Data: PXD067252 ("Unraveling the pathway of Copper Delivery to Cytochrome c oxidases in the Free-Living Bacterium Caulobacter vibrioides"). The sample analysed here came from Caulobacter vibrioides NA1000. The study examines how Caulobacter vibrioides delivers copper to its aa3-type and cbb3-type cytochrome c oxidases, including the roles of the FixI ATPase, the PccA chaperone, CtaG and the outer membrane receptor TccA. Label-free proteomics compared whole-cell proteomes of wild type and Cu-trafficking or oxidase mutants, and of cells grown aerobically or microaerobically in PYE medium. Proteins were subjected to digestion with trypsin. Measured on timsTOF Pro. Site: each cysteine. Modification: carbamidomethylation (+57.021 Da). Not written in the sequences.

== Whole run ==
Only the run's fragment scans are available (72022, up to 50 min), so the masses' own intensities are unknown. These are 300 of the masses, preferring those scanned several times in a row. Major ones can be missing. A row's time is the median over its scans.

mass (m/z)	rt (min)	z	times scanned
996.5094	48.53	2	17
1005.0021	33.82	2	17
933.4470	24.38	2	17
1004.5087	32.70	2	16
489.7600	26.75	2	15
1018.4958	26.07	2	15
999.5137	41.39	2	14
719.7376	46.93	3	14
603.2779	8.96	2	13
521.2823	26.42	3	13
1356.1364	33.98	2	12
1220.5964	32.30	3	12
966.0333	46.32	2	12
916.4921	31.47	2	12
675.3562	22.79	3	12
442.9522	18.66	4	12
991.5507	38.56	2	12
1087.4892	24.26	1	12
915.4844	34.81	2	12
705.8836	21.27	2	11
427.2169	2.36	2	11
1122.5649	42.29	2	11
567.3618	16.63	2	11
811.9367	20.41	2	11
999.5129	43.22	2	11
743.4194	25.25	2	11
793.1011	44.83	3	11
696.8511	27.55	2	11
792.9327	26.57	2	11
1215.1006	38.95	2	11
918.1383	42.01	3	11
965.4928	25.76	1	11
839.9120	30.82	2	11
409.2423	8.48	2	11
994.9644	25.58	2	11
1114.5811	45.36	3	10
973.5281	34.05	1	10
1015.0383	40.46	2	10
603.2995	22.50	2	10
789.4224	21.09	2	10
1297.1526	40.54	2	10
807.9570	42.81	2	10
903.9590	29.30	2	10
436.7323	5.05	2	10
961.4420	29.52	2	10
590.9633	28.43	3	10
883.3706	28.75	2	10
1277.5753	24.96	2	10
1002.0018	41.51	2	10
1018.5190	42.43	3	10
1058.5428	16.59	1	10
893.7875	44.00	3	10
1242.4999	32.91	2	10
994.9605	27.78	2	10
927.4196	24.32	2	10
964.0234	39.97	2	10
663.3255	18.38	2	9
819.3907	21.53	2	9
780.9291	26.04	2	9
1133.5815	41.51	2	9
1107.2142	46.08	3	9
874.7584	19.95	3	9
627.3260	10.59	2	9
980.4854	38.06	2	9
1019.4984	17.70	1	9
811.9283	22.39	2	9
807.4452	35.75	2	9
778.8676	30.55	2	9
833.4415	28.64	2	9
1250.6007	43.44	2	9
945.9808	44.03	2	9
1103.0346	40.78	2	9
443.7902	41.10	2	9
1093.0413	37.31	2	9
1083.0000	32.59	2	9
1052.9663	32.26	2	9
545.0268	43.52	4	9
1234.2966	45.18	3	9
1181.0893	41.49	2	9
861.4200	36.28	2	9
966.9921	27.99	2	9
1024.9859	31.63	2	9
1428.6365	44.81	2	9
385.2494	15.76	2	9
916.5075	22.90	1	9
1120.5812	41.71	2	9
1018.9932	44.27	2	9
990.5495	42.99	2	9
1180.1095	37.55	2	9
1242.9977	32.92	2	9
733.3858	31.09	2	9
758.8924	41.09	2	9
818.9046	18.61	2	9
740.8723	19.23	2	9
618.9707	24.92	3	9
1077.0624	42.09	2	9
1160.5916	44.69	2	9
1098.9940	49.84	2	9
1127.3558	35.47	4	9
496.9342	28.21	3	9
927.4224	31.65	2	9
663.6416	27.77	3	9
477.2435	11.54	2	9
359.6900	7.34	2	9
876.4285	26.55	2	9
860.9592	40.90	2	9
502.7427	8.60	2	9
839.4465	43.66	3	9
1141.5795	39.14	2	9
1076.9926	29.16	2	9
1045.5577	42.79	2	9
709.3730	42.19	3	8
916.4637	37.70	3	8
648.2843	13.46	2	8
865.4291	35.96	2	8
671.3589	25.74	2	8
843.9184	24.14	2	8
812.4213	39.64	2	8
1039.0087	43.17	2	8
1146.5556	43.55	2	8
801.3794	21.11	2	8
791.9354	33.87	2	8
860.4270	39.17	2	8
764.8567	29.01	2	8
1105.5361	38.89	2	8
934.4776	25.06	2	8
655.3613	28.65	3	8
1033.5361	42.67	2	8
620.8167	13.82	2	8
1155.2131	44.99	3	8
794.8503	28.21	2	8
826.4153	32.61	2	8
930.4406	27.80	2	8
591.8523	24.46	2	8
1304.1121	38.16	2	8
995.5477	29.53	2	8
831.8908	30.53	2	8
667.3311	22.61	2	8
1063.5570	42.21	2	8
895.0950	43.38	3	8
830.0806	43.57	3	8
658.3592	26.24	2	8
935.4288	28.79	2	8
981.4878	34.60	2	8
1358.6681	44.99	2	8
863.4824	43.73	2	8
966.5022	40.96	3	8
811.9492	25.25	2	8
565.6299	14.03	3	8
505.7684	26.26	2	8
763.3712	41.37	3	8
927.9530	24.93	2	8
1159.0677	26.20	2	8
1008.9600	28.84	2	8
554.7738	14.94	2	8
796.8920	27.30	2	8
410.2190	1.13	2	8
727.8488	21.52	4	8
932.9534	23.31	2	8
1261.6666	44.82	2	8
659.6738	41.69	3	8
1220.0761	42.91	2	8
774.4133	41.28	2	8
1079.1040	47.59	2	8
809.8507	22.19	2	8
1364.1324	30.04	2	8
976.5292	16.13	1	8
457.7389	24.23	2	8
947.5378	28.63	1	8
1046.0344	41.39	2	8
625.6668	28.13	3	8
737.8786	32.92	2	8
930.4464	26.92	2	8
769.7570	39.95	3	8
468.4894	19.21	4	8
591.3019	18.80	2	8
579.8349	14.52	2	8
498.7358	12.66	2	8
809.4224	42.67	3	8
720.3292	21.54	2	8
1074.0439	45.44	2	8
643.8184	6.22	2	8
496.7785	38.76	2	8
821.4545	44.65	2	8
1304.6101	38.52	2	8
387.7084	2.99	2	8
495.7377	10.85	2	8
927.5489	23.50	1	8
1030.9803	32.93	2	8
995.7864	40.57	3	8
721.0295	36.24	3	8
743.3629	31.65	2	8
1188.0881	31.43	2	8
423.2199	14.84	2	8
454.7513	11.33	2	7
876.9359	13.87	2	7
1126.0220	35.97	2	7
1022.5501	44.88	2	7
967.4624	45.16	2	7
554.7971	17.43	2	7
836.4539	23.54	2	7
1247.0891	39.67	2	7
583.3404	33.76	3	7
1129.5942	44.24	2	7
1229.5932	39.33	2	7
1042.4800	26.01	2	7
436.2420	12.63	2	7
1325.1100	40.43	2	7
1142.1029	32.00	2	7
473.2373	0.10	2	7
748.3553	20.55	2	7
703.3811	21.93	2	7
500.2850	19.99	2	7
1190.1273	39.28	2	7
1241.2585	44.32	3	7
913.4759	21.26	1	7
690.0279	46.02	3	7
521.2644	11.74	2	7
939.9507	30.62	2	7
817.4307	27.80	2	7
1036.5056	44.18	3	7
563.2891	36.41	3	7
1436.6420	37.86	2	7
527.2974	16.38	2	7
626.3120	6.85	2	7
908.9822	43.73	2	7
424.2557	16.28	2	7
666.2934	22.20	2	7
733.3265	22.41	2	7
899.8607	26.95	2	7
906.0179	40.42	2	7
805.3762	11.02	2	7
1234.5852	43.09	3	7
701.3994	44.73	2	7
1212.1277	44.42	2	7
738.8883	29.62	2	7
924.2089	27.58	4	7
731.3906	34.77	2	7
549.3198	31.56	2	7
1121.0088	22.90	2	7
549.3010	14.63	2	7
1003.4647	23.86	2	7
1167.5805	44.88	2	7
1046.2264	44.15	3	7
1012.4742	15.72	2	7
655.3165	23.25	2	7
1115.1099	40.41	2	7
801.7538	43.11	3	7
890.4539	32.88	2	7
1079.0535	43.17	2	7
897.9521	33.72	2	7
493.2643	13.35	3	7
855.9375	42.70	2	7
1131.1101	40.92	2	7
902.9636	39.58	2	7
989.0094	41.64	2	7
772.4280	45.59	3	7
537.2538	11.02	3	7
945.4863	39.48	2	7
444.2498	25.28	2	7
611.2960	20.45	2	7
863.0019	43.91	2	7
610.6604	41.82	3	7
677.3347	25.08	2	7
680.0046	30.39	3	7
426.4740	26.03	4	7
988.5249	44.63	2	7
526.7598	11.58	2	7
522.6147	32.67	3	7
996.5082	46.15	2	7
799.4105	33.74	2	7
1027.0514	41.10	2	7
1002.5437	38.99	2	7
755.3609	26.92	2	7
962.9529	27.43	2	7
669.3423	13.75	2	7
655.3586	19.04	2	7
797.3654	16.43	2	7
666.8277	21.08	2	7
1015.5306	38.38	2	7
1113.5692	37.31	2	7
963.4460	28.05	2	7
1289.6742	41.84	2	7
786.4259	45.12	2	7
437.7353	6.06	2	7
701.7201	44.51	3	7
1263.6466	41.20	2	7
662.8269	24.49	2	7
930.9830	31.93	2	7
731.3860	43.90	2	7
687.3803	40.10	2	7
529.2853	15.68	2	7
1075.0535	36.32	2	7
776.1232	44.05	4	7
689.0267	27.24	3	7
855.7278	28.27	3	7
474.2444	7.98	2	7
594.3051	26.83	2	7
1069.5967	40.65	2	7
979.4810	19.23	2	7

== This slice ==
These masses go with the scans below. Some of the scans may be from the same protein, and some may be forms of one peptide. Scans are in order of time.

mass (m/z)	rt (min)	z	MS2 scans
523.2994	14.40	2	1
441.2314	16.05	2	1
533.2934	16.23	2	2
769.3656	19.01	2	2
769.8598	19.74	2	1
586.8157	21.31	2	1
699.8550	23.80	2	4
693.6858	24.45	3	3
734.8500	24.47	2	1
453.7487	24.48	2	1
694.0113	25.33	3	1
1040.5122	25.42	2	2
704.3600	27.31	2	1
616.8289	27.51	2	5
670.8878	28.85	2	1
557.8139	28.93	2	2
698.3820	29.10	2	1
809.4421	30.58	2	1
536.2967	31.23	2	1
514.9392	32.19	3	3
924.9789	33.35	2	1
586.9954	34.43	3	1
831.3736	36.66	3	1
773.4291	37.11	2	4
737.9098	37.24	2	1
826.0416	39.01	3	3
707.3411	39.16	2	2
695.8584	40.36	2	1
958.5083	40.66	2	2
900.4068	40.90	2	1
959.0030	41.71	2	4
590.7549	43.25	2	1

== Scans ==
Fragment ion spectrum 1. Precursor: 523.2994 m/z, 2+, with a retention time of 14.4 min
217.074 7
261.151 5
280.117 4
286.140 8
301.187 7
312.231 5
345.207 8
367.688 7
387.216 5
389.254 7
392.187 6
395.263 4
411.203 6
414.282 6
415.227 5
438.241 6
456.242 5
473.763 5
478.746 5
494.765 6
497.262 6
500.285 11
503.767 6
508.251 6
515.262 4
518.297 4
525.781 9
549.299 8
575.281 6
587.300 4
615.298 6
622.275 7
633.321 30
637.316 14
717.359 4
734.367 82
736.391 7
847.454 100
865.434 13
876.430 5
Matched peaks: {"y8": 847.454, "y7": 734.367, "y6": 633.321, "y5-H2O": 500.285, "y4": 389.254, "y7++": 367.688, "y3": 261.151, "b3": 312.231, "y8-H2O++": 415.227, "y9++": 473.763, "b4-H2O": 395.263, "y5": 518.297}
Best hit: VVITDEKGGK
Confidence: near certain
From: Fasciclin domain cell surface protein (CCNA_00419, A0A0H3C6U7)

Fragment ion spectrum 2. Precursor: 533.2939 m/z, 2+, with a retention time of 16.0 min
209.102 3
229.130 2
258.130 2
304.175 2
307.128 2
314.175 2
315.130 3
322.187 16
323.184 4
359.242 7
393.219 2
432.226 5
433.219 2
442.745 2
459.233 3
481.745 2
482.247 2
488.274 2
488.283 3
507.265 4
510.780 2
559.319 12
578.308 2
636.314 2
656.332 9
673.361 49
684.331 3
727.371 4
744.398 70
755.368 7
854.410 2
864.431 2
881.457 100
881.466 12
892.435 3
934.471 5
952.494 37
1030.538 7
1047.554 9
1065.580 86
Matched peaks: {"y8": 881.457, "prec": 1065.580, "y7": 744.398, "y6": 673.361, "y9": 952.494, "b3": 322.187, "y5": 559.319, "y6-NH3": 656.332, "y3": 359.242, "y8-H2O++": 432.226, "b5": 507.265, "y7-NH3": 727.371, "internal AH": 209.102, "internal NAE": 315.130, "y4": 488.283, "y2-NH3": 229.130, "b6": 578.308, "y8-NH3": 864.431, "b3-H2O": 304.175}
Best hit: LAHANAEIAR
Confidence: near certain
From: Cell division protein ZapA (zapA, A0A0H3CCW6)

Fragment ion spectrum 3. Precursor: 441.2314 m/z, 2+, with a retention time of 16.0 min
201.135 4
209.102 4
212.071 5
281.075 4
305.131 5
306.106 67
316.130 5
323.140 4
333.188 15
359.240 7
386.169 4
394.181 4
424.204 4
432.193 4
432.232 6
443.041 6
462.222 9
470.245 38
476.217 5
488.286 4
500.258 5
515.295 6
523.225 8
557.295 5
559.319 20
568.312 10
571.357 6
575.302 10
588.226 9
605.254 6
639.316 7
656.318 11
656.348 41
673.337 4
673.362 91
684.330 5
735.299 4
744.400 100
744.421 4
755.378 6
Against scan 2, this peptide measures about 184.12 Da lighter. The peaks in common include that scan's y3, y4, y5, y6 and y7. Shifted by that mass: that scan's b6 to 394.181 (b4 here).
Matched peaks: {"y7": 744.400, "y6": 673.362, "y5": 559.319, "b5": 523.225, "y3": 359.240, "prec-H2O++": 432.232, "b3-H2O": 305.131, "b4": 394.181, "internal ANAE": 386.169, "b2": 209.102, "y4": 488.286}
Best hit: HANAEIAR
Confidence: near certain
From: Cell division protein ZapA (zapA, A0A0H3CCW6)

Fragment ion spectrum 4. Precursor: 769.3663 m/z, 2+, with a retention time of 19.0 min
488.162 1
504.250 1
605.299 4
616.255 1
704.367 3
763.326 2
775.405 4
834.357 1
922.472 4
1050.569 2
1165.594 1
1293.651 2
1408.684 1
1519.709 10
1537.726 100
Matched peaks: {"prec": 1537.726, "y7": 775.405, "y5": 605.299, "y8": 922.472, "y6": 704.367, "y11": 1293.651, "b6": 763.326, "y9": 1050.569, "y4": 504.250, "b4": 488.162, "y12": 1408.684, "b7": 834.357, "b5": 616.255, "y10": 1165.594}
Best hit: EDQDKFAVTSQNR
Confidence: near certain
From: Acetyl-CoA acetyltransferase (CCNA_00544, A0A0H3C5Q0)

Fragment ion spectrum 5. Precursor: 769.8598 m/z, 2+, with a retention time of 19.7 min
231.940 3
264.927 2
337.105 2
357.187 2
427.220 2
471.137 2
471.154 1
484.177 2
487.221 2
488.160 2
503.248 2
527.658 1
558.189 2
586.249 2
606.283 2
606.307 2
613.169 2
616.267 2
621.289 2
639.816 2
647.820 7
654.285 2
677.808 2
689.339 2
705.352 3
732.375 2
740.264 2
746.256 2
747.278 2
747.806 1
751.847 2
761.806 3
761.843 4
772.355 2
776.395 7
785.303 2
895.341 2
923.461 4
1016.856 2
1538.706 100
Against scan 4, this peptide measures about 0.99 Da heavier. Shared peaks include that scan's b4 and b5. Moved by the same mass: that scan's y5 to 606.283, y6 to 705.352, y7 to 776.395, y8 to 923.461.
Matched peaks: {"prec": 1538.706, "y11++": 647.820, "y7": 776.395, "y8": 923.461, "y6": 705.352, "b4": 488.160, "y5": 606.283, "b4-NH3": 471.137, "b5": 616.267, "y4-H2O": 487.221}
Best hit: EDQDKFAVTSQN(deam)R
Confidence: toss-up
Runners-up: EDQDKFAVTSQ(deam)NR, toss-up
The site of the modification is ambiguous.
From: Acetyl-CoA acetyltransferase (CCNA_00544, A0A0H3C5Q0)

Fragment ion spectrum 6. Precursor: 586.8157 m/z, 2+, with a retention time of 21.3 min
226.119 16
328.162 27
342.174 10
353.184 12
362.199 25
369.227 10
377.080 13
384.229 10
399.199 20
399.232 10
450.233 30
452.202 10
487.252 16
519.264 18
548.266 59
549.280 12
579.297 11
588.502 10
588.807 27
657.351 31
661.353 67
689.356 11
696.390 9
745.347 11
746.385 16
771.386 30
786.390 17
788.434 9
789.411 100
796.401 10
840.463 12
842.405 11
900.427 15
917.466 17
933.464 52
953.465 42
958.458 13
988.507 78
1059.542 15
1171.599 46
Matched peaks: {"y8": 789.411, "y10": 988.507, "y7": 661.353, "y6": 548.266, "y8-H2O": 771.386, "y9-H2O++": 450.233, "internal AQQ": 328.162, "y4": 362.199, "internal AAQQ": 399.199, "y9": 917.466, "y11": 1059.542, "y9-NH3": 900.427, "b4": 384.229}
Best hit: LAAQQIADGSAK
Confidence: near certain
From: Acetyl-CoA acetyltransferase (CCNA_00544, A0A0H3C5Q0)

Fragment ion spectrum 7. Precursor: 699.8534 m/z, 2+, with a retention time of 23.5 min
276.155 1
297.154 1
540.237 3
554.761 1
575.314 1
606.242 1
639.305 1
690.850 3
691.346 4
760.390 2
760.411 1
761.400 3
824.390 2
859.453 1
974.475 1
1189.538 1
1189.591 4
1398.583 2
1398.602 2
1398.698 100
Matched peaks: no assignments
Best hit: unassigned

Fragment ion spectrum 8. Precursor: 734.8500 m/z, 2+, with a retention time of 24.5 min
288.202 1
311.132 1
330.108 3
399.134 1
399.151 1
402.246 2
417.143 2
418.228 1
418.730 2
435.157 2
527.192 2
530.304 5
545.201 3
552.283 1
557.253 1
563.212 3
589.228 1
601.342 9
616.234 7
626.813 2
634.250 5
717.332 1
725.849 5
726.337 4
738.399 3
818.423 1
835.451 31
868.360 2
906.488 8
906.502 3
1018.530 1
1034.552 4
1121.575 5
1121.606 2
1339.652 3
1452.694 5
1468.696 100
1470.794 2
Matched peaks: {"prec": 1468.696, "y7": 835.451, "y5": 601.342, "y8": 906.488, "b6-H2O": 616.234, "prec-H2O++": 725.849, "y4": 530.304, "b6": 634.250, "y10": 1121.575, "prec-NH3++": 726.337, "y9": 1034.552, "y12": 1339.652, "b5-H2O": 545.201, "b3-H2O": 330.108, "b5": 563.212, "y6": 738.399, "b8": 868.360, "y11++": 626.813, "y3": 402.246, "b4": 435.157, "b4-H2O": 417.143, "y7++": 418.228, "y7-NH3": 818.423, "y10-H2O++": 552.283, "y2": 288.202}
Best hit: ESMSQAPHAQNLR
Confidence: near certain
From: Acetyl-CoA acetyltransferase (CCNA_00544, A0A0H3C5Q0)

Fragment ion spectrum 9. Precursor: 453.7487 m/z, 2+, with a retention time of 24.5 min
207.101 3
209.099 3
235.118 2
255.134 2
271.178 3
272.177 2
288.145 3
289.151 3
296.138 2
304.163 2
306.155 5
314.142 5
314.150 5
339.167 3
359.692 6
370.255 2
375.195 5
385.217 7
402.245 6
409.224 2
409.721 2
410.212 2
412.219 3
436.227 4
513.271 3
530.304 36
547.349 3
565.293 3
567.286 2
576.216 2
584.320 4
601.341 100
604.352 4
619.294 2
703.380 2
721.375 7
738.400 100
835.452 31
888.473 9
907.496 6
Compared with scan 8, this peptide measures about 562.20 Da lighter. The peaks in common include that scan's y3, y4, y5, y6 and y7. Shifted by that mass: that scan's b8 to 306.155 (b3 here).
Matched peaks: {"y6": 738.400, "y5": 601.341, "y4": 530.304, "y7": 835.452, "y3-NH3": 385.217, "y6-NH3": 721.375, "y3": 402.245, "b3": 306.155, "y5-NH3": 584.320, "y2-NH3": 271.178, "b3-H2O": 288.145, "b6": 619.294, "internal PH": 235.118, "y7-NH3++": 409.721}
Best hit: APHAQNLR
Confidence: near certain
From: Acetyl-CoA acetyltransferase (CCNA_00544, A0A0H3C5Q0)

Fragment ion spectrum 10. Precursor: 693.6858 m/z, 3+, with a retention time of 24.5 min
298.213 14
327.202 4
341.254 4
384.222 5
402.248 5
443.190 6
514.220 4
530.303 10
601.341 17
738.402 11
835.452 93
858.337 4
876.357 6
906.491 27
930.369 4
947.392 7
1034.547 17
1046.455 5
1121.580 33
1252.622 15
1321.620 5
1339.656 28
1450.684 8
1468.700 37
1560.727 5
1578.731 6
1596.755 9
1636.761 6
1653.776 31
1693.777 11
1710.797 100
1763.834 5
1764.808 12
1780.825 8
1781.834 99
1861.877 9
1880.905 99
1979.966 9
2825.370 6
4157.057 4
Against scan 8, this peptide measures about 610.35 Da heavier. The peaks in common include that scan's y4, y5, y6, y7, y8, y9, y10 and y12.
Matched peaks: {"y16": 1710.797, "y17": 1781.834, "y18": 1880.905, "y7": 835.452, "y13": 1468.700, "y10": 1121.580, "y15": 1653.776, "y12": 1339.656, "y8": 906.491, "y5": 601.341, "y9": 1034.547, "y11": 1252.622, "b3": 298.213, "y17-NH3": 1764.808, "y6": 738.402, "y16-NH3": 1693.777, "y4": 530.303, "y14": 1596.755, "y19": 1979.966, "y13-H2O": 1450.684, "y15-NH3": 1636.761, "y14-H2O": 1578.731, "y17-H2O": 1763.834, "y3": 402.248, "internal VVAG": 327.202}
Best hit: VVVAGGQESMSQAPHAQNLR
Confidence: near certain
From: Acetyl-CoA acetyltransferase (CCNA_00544, A0A0H3C5Q0)

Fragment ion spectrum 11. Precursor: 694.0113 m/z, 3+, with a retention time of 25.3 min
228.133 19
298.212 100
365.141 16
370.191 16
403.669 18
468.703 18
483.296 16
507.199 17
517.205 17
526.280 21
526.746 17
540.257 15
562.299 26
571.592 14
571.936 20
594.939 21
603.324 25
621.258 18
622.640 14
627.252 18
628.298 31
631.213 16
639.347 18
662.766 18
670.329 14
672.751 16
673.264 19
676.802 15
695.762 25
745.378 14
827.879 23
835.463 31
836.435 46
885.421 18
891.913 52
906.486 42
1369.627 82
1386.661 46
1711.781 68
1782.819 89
Against scan 10, this peptide measures about 0.98 Da heavier. Recurring here: that scan's b3 and y8. Shifted by that mass: scan 10's y16 to 1711.781, y17 to 1782.819.
Matched peaks: {"b3": 298.212, "y17": 1782.819, "y16": 1711.781, "y17++": 891.913, "y8": 906.486, "y15++": 827.879, "internal VAG": 228.133, "b6": 483.296, "y12++": 670.329}
Best hit: VVVAGGQ(deam)ESMSQAPHAQNLR
Confidence: likely
From: Acetyl-CoA acetyltransferase (CCNA_00544, A0A0H3C5Q0), if the peptide is right

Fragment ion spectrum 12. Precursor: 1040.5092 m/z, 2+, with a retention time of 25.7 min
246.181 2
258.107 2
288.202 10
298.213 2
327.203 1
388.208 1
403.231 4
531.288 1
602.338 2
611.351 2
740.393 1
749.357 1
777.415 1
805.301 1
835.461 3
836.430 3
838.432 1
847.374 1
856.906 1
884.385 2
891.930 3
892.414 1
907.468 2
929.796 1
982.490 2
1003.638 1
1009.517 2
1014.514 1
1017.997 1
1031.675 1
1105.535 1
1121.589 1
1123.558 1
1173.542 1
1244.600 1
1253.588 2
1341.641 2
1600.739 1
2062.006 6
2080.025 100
Relative to scan 10, the neutral mass is about 0.97 Da heavier. The peaks in common include scan 10's b3. Shifted by that mass: that scan's y7 to 836.430, y8 to 907.468, y11 to 1253.588.
Matched peaks: {"prec": 2080.025, "y2": 288.202, "y3": 403.231, "y7": 836.430, "y17++": 891.930, "y5": 602.338, "b3": 298.213, "y11": 1253.588, "y8": 907.468, "b14": 1341.641, "b7": 611.351, "b8": 740.393, "y10-NH3": 1105.535, "b13": 1244.600, "internal VVAG": 327.203, "b12": 1173.542, "y4": 531.288, "y16-H2O++": 847.374}
Best hit: VVVAGGQESMSQAPHAQN(deam)LR
Confidence: near certain
From: Acetyl-CoA acetyltransferase (CCNA_00544, A0A0H3C5Q0)

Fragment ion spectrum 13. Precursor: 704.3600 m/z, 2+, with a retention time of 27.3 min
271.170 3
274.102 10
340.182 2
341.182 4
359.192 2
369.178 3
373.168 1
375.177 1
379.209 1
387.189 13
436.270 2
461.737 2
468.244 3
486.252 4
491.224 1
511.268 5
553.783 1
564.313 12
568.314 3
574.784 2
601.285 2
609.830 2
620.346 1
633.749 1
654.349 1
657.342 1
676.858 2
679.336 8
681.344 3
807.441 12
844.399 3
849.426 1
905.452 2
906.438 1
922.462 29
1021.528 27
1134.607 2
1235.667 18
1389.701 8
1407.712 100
Matched peaks: {"prec": 1407.712, "y7": 922.462, "y8": 1021.528, "y10": 1235.667, "b4": 387.189, "y6": 807.441, "y4": 564.313, "b3": 274.102, "y5": 679.336, "y8++": 511.268, "b5": 486.252, "b8": 844.399, "b4-H2O": 369.178, "b5-H2O": 468.244, "y7++": 461.737, "a4": 359.192, "y10-NH3++": 609.830, "y9": 1134.607, "b6": 601.285, "y7-NH3": 905.452}
Best hit: GDTIVDKDEFIR
Confidence: near certain
From: Acetyl-CoA acetyltransferase (CCNA_00544, A0A0H3C5Q0)

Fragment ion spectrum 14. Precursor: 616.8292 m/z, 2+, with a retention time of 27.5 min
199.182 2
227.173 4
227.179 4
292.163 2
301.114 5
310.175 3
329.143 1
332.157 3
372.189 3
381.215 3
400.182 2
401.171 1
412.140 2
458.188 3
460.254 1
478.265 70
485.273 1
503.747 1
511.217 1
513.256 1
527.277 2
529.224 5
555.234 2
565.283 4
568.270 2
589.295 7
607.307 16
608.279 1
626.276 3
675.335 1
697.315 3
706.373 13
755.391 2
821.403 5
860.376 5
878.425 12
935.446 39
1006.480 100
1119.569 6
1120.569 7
Matched peaks: {"y10": 1006.480, "y4": 478.265, "y9": 935.446, "y5": 607.307, "y6": 706.373, "y8": 878.425, "y11 13C": 1120.569, "y5-H2O": 589.295, "y11": 1119.569, "y7": 821.403, "internal AGGD": 301.114, "b2": 227.173, "y3": 381.215, "y2": 310.175, "a2": 199.182, "b6": 527.277, "b8": 755.391, "y2-H2O": 292.163, "y10++": 503.747, "internal GGDV": 329.143, "y4-H2O": 460.254}
Best hit: LIAGGDVEPAYK
Confidence: near certain
From: Tryptophan 2,3-dioxygenase (kynA, Q9A4E8)

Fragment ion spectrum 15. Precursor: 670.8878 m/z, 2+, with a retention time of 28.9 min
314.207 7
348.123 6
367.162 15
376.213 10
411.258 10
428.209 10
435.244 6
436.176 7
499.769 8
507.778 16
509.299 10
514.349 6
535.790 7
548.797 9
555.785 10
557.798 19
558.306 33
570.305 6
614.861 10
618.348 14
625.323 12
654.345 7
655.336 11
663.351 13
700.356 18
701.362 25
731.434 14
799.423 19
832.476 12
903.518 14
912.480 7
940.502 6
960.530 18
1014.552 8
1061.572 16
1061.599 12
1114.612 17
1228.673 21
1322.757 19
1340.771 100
Matched peaks: {"prec": 1340.771, "y6": 799.423, "y9++": 557.798, "y5": 700.356, "y9": 1114.612, "b4-H2O": 411.258, "y9-H2O++": 548.797}
Best hit: ILTTLVHEMKR
Confidence: very likely
From: Acetyl-CoA acetyltransferase (CCNA_00544, A0A0H3C5Q0)

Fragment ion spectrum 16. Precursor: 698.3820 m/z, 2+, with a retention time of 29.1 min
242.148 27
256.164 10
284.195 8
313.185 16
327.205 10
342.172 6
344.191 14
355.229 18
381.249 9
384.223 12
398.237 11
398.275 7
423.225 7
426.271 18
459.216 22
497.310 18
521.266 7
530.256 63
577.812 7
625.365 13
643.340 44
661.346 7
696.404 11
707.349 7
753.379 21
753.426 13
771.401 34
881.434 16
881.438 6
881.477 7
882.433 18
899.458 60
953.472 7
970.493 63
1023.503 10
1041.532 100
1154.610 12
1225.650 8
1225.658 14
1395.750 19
Matched peaks: {"y11": 1041.532, "y10": 970.493, "y6": 530.256, "y9": 899.458, "y7": 643.340, "y8": 771.401, "b3": 242.148, "y5": 459.216, "y8-H2O": 753.379, "prec": 1395.750, "b5": 426.271, "y9-NH3": 882.433, "b6": 497.310, "b4": 355.229, "internal QIA": 313.185, "y4": 344.191, "b8": 753.426, "b7": 625.365, "internal LAAQ": 384.223, "y12": 1154.610, "internal ALA": 256.164, "y13": 1225.650, "internal VAL": 284.195, "y10-NH3": 953.472, "y12++": 577.812, "a5": 398.275, "y11++": 521.266, "y9-H2O": 881.438}
Best hit: AVALAAQQIADGS(-h2o)AK
Confidence: very likely
From: Acetyl-CoA acetyltransferase (CCNA_00544, A0A0H3C5Q0)

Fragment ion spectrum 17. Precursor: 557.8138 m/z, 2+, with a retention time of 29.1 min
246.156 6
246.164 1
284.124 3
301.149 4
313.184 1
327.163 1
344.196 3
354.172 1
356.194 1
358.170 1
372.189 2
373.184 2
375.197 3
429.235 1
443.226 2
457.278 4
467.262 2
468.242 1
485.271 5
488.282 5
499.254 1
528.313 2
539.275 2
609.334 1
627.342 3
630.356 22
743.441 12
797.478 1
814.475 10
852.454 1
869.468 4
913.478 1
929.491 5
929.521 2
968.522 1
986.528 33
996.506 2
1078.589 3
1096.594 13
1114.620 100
Matched peaks: no assignments
Best hit: not identified

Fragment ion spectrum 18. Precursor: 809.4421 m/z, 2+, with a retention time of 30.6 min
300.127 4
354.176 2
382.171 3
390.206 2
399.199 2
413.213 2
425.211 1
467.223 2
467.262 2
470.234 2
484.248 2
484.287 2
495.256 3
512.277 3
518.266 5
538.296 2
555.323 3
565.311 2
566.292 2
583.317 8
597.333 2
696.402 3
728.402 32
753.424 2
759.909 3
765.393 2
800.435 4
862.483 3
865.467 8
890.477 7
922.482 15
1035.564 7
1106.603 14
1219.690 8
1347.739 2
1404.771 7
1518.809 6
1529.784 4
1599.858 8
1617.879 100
Matched peaks: {"prec": 1617.879, "y8": 728.402, "y10": 922.482, "y12": 1106.603, "y13": 1219.690, "b7": 583.317, "y9": 865.467, "y11": 1035.564, "b10": 890.477, "y16": 1404.771, "y17": 1518.809, "y6": 518.266, "prec-H2O++": 800.435, "internal NGGA": 300.127, "b5-NH3": 382.171, "b8": 696.402, "b6": 512.277, "a10": 862.483, "y17++": 759.909, "a7": 555.323, "b6-NH3": 495.256, "b7-NH3": 566.292, "a6": 484.287, "b5": 399.199, "b9": 753.424, "y4": 390.206, "y15": 1347.739, "b7-H2O": 565.311}
Best hit: VNGGAIAIGHPIGASGAR
Confidence: near certain
From: Acetyl-CoA acetyltransferase (CCNA_00544, A0A0H3C5Q0)

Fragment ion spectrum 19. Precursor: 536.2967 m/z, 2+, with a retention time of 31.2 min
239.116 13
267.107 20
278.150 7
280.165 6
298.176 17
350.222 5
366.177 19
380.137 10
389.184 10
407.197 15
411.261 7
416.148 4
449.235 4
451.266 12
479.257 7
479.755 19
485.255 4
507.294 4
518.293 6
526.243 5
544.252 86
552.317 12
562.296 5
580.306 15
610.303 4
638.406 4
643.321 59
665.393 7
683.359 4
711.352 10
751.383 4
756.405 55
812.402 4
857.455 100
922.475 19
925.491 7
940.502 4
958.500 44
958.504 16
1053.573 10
Matched peaks: {"y7": 857.455, "y4": 544.252, "y5": 643.321, "y6": 756.405, "internal HE": 267.107, "y8++": 479.755, "internal VHE": 366.177, "b3-H2O": 298.176, "y8": 958.504, "y3": 407.197, "internal HE-CO": 239.116, "internal TLVH": 451.266, "y3-H2O": 389.184, "y2": 278.150, "b4-H2O": 411.261, "b8": 925.491, "b6": 665.393, "internal LVHE": 479.257, "y4-H2O": 526.243, "y8-H2O": 940.502}
Best hit: LTTLVHEMK
Confidence: near certain
From: Acetyl-CoA acetyltransferase (CCNA_00544, A0A0H3C5Q0)

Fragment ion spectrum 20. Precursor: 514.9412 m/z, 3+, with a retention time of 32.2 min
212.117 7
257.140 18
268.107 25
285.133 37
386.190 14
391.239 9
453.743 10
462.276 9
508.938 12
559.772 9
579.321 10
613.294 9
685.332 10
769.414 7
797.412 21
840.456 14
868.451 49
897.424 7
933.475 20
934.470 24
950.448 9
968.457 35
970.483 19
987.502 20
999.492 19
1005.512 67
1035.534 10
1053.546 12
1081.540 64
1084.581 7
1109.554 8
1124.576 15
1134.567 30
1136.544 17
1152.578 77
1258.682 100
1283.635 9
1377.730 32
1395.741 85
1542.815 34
Matched peaks: {"y11": 1258.682, "y12": 1395.741, "b10": 1152.578, "b9": 1081.540, "b2": 285.133, "b8": 968.457, "prec": 1542.815, "y12-H2O": 1377.730, "b10-H2O": 1134.567, "a2": 257.140, "b3": 386.190, "prec-H2O+++": 508.938, "a9": 1053.546, "y10++": 579.321, "y4": 462.276, "y3": 391.239, "b8-H2O": 950.448, "b11": 1283.635, "b7": 897.424}
Best hit: FHTERPEALAMLK
Confidence: near certain
From: Tryptophan 2,3-dioxygenase (kynA, Q9A4E8)

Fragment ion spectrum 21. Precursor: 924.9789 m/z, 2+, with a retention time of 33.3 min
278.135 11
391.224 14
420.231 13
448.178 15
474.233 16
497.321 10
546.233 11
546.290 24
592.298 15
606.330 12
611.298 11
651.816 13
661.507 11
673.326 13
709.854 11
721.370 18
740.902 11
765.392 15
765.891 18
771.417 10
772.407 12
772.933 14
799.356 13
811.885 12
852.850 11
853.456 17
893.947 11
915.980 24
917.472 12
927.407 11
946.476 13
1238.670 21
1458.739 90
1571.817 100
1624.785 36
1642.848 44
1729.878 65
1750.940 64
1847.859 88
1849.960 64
Matched peaks: {"b17": 1571.817, "b16": 1458.739, "b19": 1729.878, "b18": 1642.848, "prec-H2O++": 915.980, "b14": 1238.670, "b16-NH3++": 721.370, "y4": 391.224, "y18++": 811.885, "y6": 611.298, "y3": 278.135, "b5": 497.321}
Best hit: IIGGRPGTGGTDGVGYLAST
Confidence: very likely
From: Tryptophan 2,3-dioxygenase (kynA, Q9A4E8)

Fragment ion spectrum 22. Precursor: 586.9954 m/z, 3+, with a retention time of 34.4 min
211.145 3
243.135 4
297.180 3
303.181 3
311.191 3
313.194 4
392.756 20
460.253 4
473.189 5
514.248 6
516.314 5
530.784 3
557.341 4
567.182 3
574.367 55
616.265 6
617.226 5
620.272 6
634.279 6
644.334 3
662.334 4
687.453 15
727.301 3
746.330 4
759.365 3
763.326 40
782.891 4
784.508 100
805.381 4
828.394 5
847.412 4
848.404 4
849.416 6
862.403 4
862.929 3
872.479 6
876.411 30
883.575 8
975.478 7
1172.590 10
Matched peaks: {"y7": 784.508, "y5": 574.367, "b7": 763.326, "b8": 876.411, "y7++": 392.756, "y6": 687.453, "y8": 883.575, "b9": 975.478, "b6": 634.279, "internal DDEI": 473.189, "y5-NH3": 557.341, "internal EI": 243.135, "internal PI": 211.145}
Best hit: AGKFDDEIVPITIKGR
Confidence: very likely
From: Acetyl-CoA acetyltransferase (CCNA_00544, A0A0H3C5Q0)

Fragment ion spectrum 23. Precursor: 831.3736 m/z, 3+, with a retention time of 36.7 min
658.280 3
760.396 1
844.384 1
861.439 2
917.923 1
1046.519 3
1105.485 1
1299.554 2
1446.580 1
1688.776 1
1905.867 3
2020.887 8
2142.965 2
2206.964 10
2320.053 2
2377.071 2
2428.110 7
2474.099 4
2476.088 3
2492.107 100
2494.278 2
Matched peaks: {"prec": 2492.107, "y19": 2206.964, "y18": 2020.887, "y17": 1905.867, "b6": 658.280, "y10": 1046.519, "y19-CH4SO": 2142.965, "y8": 861.439, "y21": 2377.071, "b11": 1299.554, "y20": 2320.053, "y7": 760.396, "b12": 1446.580, "y15++": 844.384, "y16++": 917.923}
Best hit: DGLWDAFHGYHM(ox)GQTAENIASR
Confidence: near certain
From: Acetyl-CoA acetyltransferase (CCNA_00544, A0A0H3C5Q0)

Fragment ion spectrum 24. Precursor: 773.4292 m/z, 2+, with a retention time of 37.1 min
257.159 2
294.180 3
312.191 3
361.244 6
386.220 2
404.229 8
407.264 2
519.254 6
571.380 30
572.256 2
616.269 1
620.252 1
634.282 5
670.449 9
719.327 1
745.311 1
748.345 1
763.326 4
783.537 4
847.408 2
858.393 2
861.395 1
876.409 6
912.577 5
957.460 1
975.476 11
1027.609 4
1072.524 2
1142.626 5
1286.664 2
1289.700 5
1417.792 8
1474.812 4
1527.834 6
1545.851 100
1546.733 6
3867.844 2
Relative to scan 22, the neutral mass is about 213.12 Da lighter. Recurring here: scan 22's b6, b7, b8 and b9. Moved by the same mass: that scan's y5 to 361.244 (y3 here), y7 to 571.380 (y5 here), y8 to 670.449 (y6 here).
Matched peaks: {"prec": 1545.851, "y5": 571.380, "b9": 975.476, "y6": 670.449, "b4": 404.229, "y12": 1417.792, "b5": 519.254, "b8": 876.409, "y3": 361.244, "y10": 1142.626, "b6": 634.282, "y8": 912.577, "y11": 1289.700, "y13": 1474.812, "b7": 763.326, "y7": 783.537, "y9": 1027.609, "internal PIT": 312.191, "internal PIT-H2O": 294.180, "b4-H2O": 386.220, "b12": 1286.664, "b10": 1072.524, "b8-H2O": 858.393, "b3": 257.159, "b6-H2O": 616.269, "b9-H2O": 957.460, "b7-H2O": 745.311}
Best hit: AGKFDDEIVPITIK
Confidence: near certain
From: Acetyl-CoA acetyltransferase (CCNA_00544, A0A0H3C5Q0)

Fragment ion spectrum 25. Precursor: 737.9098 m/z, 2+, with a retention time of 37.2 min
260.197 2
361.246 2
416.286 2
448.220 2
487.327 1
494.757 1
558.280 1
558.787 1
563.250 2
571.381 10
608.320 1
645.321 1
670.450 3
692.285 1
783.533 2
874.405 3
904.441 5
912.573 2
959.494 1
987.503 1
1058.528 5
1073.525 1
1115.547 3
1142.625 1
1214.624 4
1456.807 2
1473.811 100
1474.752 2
Relative to scan 24, this peptide measures about 71.04 Da lighter. The peaks in common include that scan's y3, y5, y6, y7, y8 and y10. Shifted by that mass: that scan's b5 to 448.220 (b4 here), b6 to 563.250 (b5 here), b7 to 692.285 (b6 here), b9 to 904.441 (b8 here).
Matched peaks: {"y5": 571.381, "b8": 904.441, "y6": 670.450, "y2": 260.197, "y7": 783.533, "y8": 912.573, "b5": 563.250, "b4": 448.220, "y3": 361.246, "b6": 692.285, "y10": 1142.625, "b11++": 608.320}
Best hit: GKFDDEIVPITIK
Confidence: near certain
From: Acetyl-CoA acetyltransferase (CCNA_00544, A0A0H3C5Q0)

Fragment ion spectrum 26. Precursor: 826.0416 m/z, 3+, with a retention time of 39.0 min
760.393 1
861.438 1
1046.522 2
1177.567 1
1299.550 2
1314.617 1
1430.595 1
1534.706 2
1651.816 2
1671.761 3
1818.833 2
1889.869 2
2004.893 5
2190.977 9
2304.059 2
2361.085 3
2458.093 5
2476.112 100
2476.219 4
Against scan 23, this peptide measures about 16.00 Da lighter. Recurring here: scan 23's b11, y7, y8 and y10. Shifted by that mass: that scan's b12 to 1430.595, y17 to 1889.869, y18 to 2004.893, y19 to 2190.977, y20 to 2304.059.
Matched peaks: {"prec": 2476.112, "y19": 2190.977, "y18": 2004.893, "y21": 2361.085, "y15": 1671.761, "y17": 1889.869, "b11": 1299.550, "y14": 1534.706, "y16": 1818.833, "y10": 1046.522, "y20": 2304.059, "y11": 1177.567, "b12": 1430.595, "y7": 760.393, "y8": 861.438, "y12": 1314.617}
Best hit: DGLWDAFHGYHMGQTAENIASR
Confidence: near certain
From: Acetyl-CoA acetyltransferase (CCNA_00544, A0A0H3C5Q0)

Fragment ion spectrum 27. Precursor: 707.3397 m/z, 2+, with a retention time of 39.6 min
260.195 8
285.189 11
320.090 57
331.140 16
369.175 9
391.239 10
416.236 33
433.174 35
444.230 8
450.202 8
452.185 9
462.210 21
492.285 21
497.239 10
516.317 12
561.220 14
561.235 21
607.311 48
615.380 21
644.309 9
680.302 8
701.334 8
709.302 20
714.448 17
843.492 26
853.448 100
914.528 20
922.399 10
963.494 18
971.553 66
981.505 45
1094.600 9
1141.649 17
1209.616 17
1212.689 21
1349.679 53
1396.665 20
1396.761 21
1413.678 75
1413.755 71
Matched peaks: {"y7": 853.448, "prec": 1413.678, "b3": 320.090, "y5": 607.311, "y8": 981.505, "b4": 433.174, "b5": 561.235, "y4": 492.285, "y8-H2O": 963.494, "y10": 1209.616, "y3": 391.239, "b8": 922.399, "y9": 1094.600, "b4-CH4SO": 369.175, "y2": 260.195}
Best hit: M(ox)GDLQFVDTMIK
Confidence: near certain
From: Acetyl-CoA acetyltransferase (CCNA_00544, A0A0H3C5Q0)
Probable co-eluting peptide: MAAGLGAEVVVLER (2+, m/z 707.89): b4 331.140, b5 444.230, y4 516.317, y5 615.380, y6 714.448, y7 843.492, y8 914.528, y9 971.553, y11 1141.649, y12 1212.689

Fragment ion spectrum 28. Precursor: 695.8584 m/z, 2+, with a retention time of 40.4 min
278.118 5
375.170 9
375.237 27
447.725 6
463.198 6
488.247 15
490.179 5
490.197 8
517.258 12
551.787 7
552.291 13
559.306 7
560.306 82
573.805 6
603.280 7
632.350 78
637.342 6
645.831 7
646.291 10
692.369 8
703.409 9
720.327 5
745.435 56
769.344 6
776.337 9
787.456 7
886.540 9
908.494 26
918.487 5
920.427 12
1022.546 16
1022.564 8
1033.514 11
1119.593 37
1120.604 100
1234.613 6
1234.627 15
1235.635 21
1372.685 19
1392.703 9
Matched peaks: {"y9++": 560.306, "y5": 632.350, "y6": 745.435, "y9": 1119.593, "y3": 375.237, "y7": 908.494, "y10 13C": 1235.635, "y8": 1022.546, "y10": 1234.627, "b6": 646.291, "internal PNY": 375.170, "internal DPNY": 490.197, "y9-NH3++": 551.787}
Best hit: GVDPNYLAWSLR
Confidence: near certain
From: Type I restriction-modification system specificity subunit (CCNA_00657, A0A0H3C7H7)

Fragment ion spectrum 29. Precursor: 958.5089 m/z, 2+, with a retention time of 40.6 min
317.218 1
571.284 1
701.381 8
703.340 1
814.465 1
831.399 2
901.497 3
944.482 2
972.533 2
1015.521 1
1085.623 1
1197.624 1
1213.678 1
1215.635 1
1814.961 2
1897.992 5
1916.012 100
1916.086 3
Matched peaks: {"prec": 1916.012, "y7": 701.381, "y9": 901.497, "y10": 972.533, "y19": 1814.961, "b10": 944.482, "b9": 831.399, "b7": 703.340, "b13": 1215.635, "y8": 814.465, "b13-H2O": 1197.624, "b11": 1015.521, "y11": 1085.623, "b6-H2O": 571.284, "y3": 317.218, "y13": 1213.678}
Best hit: TPVGSFNGALASLPASELGK
Confidence: very likely
From: Acetyl-CoA acetyltransferase (CCNA_00544, A0A0H3C5Q0)

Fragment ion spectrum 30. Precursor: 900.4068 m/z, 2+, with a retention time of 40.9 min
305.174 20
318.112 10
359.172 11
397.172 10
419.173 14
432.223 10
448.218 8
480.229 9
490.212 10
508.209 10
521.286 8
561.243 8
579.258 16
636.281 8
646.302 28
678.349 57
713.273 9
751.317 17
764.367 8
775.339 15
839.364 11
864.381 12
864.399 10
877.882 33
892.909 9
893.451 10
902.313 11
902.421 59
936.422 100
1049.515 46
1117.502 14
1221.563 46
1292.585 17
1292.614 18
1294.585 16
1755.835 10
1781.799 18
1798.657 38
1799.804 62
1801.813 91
Matched peaks: {"y8": 936.422, "prec": 1799.804, "y11": 1221.563, "y9": 1049.515, "b8": 751.317, "y12": 1292.585, "b13": 1294.585, "b6": 579.258, "b4-H2O": 359.172, "y7": 839.364, "b9": 864.399, "b5-H2O": 490.212, "b7": 636.281, "b6-H2O": 561.243}
Best hit: FASAMAGDLPGFEEAMR
Confidence: very likely
From: DUF2239 domain-containing protein (CCNA_02103, A0A0H3C9I6)

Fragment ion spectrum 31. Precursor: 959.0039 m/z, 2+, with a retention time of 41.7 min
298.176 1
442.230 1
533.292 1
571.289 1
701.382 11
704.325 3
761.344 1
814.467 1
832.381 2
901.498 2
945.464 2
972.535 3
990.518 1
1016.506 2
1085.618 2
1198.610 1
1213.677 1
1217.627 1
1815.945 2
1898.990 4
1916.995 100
Compared with scan 29, the neutral mass is about 0.99 Da heavier. The peaks in common include scan 29's y7, y8, y9, y10, y11 and y13. Shifted by that mass: scan 29's b7 to 704.325, b9 to 832.381, b10 to 945.464, b11 to 1016.506, y19 to 1815.945.
Matched peaks: {"prec": 1916.995, "y7": 701.382, "y10": 972.535, "b7": 704.325, "y9": 901.498, "b9": 832.381, "y19": 1815.945, "b11": 1016.506, "y11": 1085.618, "b10": 945.464, "b13-H2O": 1198.610, "y5": 533.292, "y8": 814.467, "b6-H2O": 571.289, "y13": 1213.677, "b8": 761.344, "b5": 442.230, "b3": 298.176}
Best hit: TPVGSFN(deam)GALASLPASELGK
Confidence: near certain
From: Acetyl-CoA acetyltransferase (CCNA_00544, A0A0H3C5Q0)

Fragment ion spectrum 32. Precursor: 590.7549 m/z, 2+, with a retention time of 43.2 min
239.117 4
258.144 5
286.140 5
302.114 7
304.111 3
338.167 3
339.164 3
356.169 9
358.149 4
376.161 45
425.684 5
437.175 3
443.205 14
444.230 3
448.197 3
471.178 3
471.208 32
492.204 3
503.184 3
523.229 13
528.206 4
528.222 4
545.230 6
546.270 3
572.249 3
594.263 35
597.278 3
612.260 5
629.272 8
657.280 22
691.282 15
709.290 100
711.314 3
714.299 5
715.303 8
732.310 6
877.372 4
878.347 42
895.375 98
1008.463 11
Relative to scan 26, this peptide measures about 1295.61 Da lighter. Moved by the same mass: scan 26's y15 to 376.161 (y3 here), y16 to 523.229 (y4 here), y17 to 594.263 (y5 here), y18 to 709.290 (y6 here), y19 to 895.375 (y7 here).
Matched peaks: {"y6": 709.290, "y7": 895.375, "y3": 376.161, "y5": 594.263, "y6-H2O": 691.282, "y4": 523.229, "y8": 1008.463, "internal AFH": 356.169, "internal WD": 302.114, "b3": 286.140, "a3": 258.144, "y3-H2O": 358.149, "y7-H2O": 877.372, "y7++": 448.197}
Best hit: DGLWDAFHGY
Confidence: near certain
From: Acetyl-CoA acetyltransferase (CCNA_00544, A0A0H3C5Q0)

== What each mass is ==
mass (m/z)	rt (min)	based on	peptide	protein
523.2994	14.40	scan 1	VVITDEKGGK	Fasciclin domain cell surface protein (A0A0H3C6U7)
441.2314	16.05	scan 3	HANAEIAR	zapA
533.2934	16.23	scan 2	LAHANAEIAR	zapA
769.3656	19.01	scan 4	EDQDKFAVTSQNR	Acetyl-CoA acetyltransferase (A0A0H3C5Q0)
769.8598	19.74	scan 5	EDQDKFAVTSQN(deam)R (site uncertain)	Acetyl-CoA acetyltransferase (A0A0H3C5Q0)
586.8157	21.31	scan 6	LAAQQIADGSAK	Acetyl-CoA acetyltransferase (A0A0H3C5Q0)
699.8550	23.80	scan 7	no label	-
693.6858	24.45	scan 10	VVVAGGQESMSQAPHAQNLR	Acetyl-CoA acetyltransferase (A0A0H3C5Q0)
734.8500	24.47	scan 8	ESMSQAPHAQNLR	Acetyl-CoA acetyltransferase (A0A0H3C5Q0)
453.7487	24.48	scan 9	APHAQNLR	Acetyl-CoA acetyltransferase (A0A0H3C5Q0)
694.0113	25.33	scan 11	VVVAGGQ(deam)ESMSQAPHAQNLR (uncertain)	Acetyl-CoA acetyltransferase (A0A0H3C5Q0), if the peptide is right
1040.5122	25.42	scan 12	VVVAGGQESMSQAPHAQN(deam)LR	Acetyl-CoA acetyltransferase (A0A0H3C5Q0)
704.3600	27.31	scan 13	GDTIVDKDEFIR	Acetyl-CoA acetyltransferase (A0A0H3C5Q0)
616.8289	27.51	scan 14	LIAGGDVEPAYK	kynA
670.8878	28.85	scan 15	ILTTLVHEMKR	Acetyl-CoA acetyltransferase (A0A0H3C5Q0)
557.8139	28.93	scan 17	no label	-
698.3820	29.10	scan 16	AVALAAQQIADGS(-h2o)AK	Acetyl-CoA acetyltransferase (A0A0H3C5Q0)
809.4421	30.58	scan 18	VNGGAIAIGHPIGASGAR	Acetyl-CoA acetyltransferase (A0A0H3C5Q0)
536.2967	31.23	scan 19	LTTLVHEMK	Acetyl-CoA acetyltransferase (A0A0H3C5Q0)
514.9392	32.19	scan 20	FHTERPEALAMLK	kynA
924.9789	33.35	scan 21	IIGGRPGTGGTDGVGYLAST	kynA
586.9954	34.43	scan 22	AGKFDDEIVPITIKGR	Acetyl-CoA acetyltransferase (A0A0H3C5Q0)
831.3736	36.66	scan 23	DGLWDAFHGYHM(ox)GQTAENIASR	Acetyl-CoA acetyltransferase (A0A0H3C5Q0)
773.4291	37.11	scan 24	AGKFDDEIVPITIK	Acetyl-CoA acetyltransferase (A0A0H3C5Q0)
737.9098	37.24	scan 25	GKFDDEIVPITIK	Acetyl-CoA acetyltransferase (A0A0H3C5Q0)
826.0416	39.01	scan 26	DGLWDAFHGYHMGQTAENIASR	Acetyl-CoA acetyltransferase (A0A0H3C5Q0)
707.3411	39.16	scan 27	M(ox)GDLQFVDTMIK	Acetyl-CoA acetyltransferase (A0A0H3C5Q0)
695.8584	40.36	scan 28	GVDPNYLAWSLR	Type I restriction-modification system specificity subunit (A0A0H3C7H7)
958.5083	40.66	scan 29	TPVGSFNGALASLPASELGK	Acetyl-CoA acetyltransferase (A0A0H3C5Q0)
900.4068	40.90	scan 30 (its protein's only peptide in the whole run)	FASAMAGDLPGFEEAMR	DUF2239 domain-containing protein (A0A0H3C9I6) (rests on one peptide)
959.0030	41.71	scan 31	TPVGSFN(deam)GALASLPASELGK	Acetyl-CoA acetyltransferase (A0A0H3C5Q0)
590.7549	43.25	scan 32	DGLWDAFHGY	Acetyl-CoA acetyltransferase (A0A0H3C5Q0)

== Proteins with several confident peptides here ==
- Scans 2 and 3: 2 peptides of Cell division protein ZapA (zapA, A0A0H3CCW6). These scans cover residues 70-79 of its 108 residues.
- Scans 4, 5, 6, 8, 9, 10, 12, 13, 15, 16, 18, 19, 22, 23, 24, 25, 26, 27, 29, 31 and 32: 17 peptides of Acetyl-CoA acetyltransferase (CCNA_00544, A0A0H3C5Q0). These scans cover residues 12-31, 94-128, 133-166, 172-184, 191-206, 208-219 and 338-366 of its 391 residues. Scan 11 may belong here too.
- Scans 14, 20 and 21: 3 peptides of Tryptophan 2,3-dioxygenase (kynA, Q9A4E8). These scans cover residues 56-67, 129-141 and 228-247 of its 263 residues.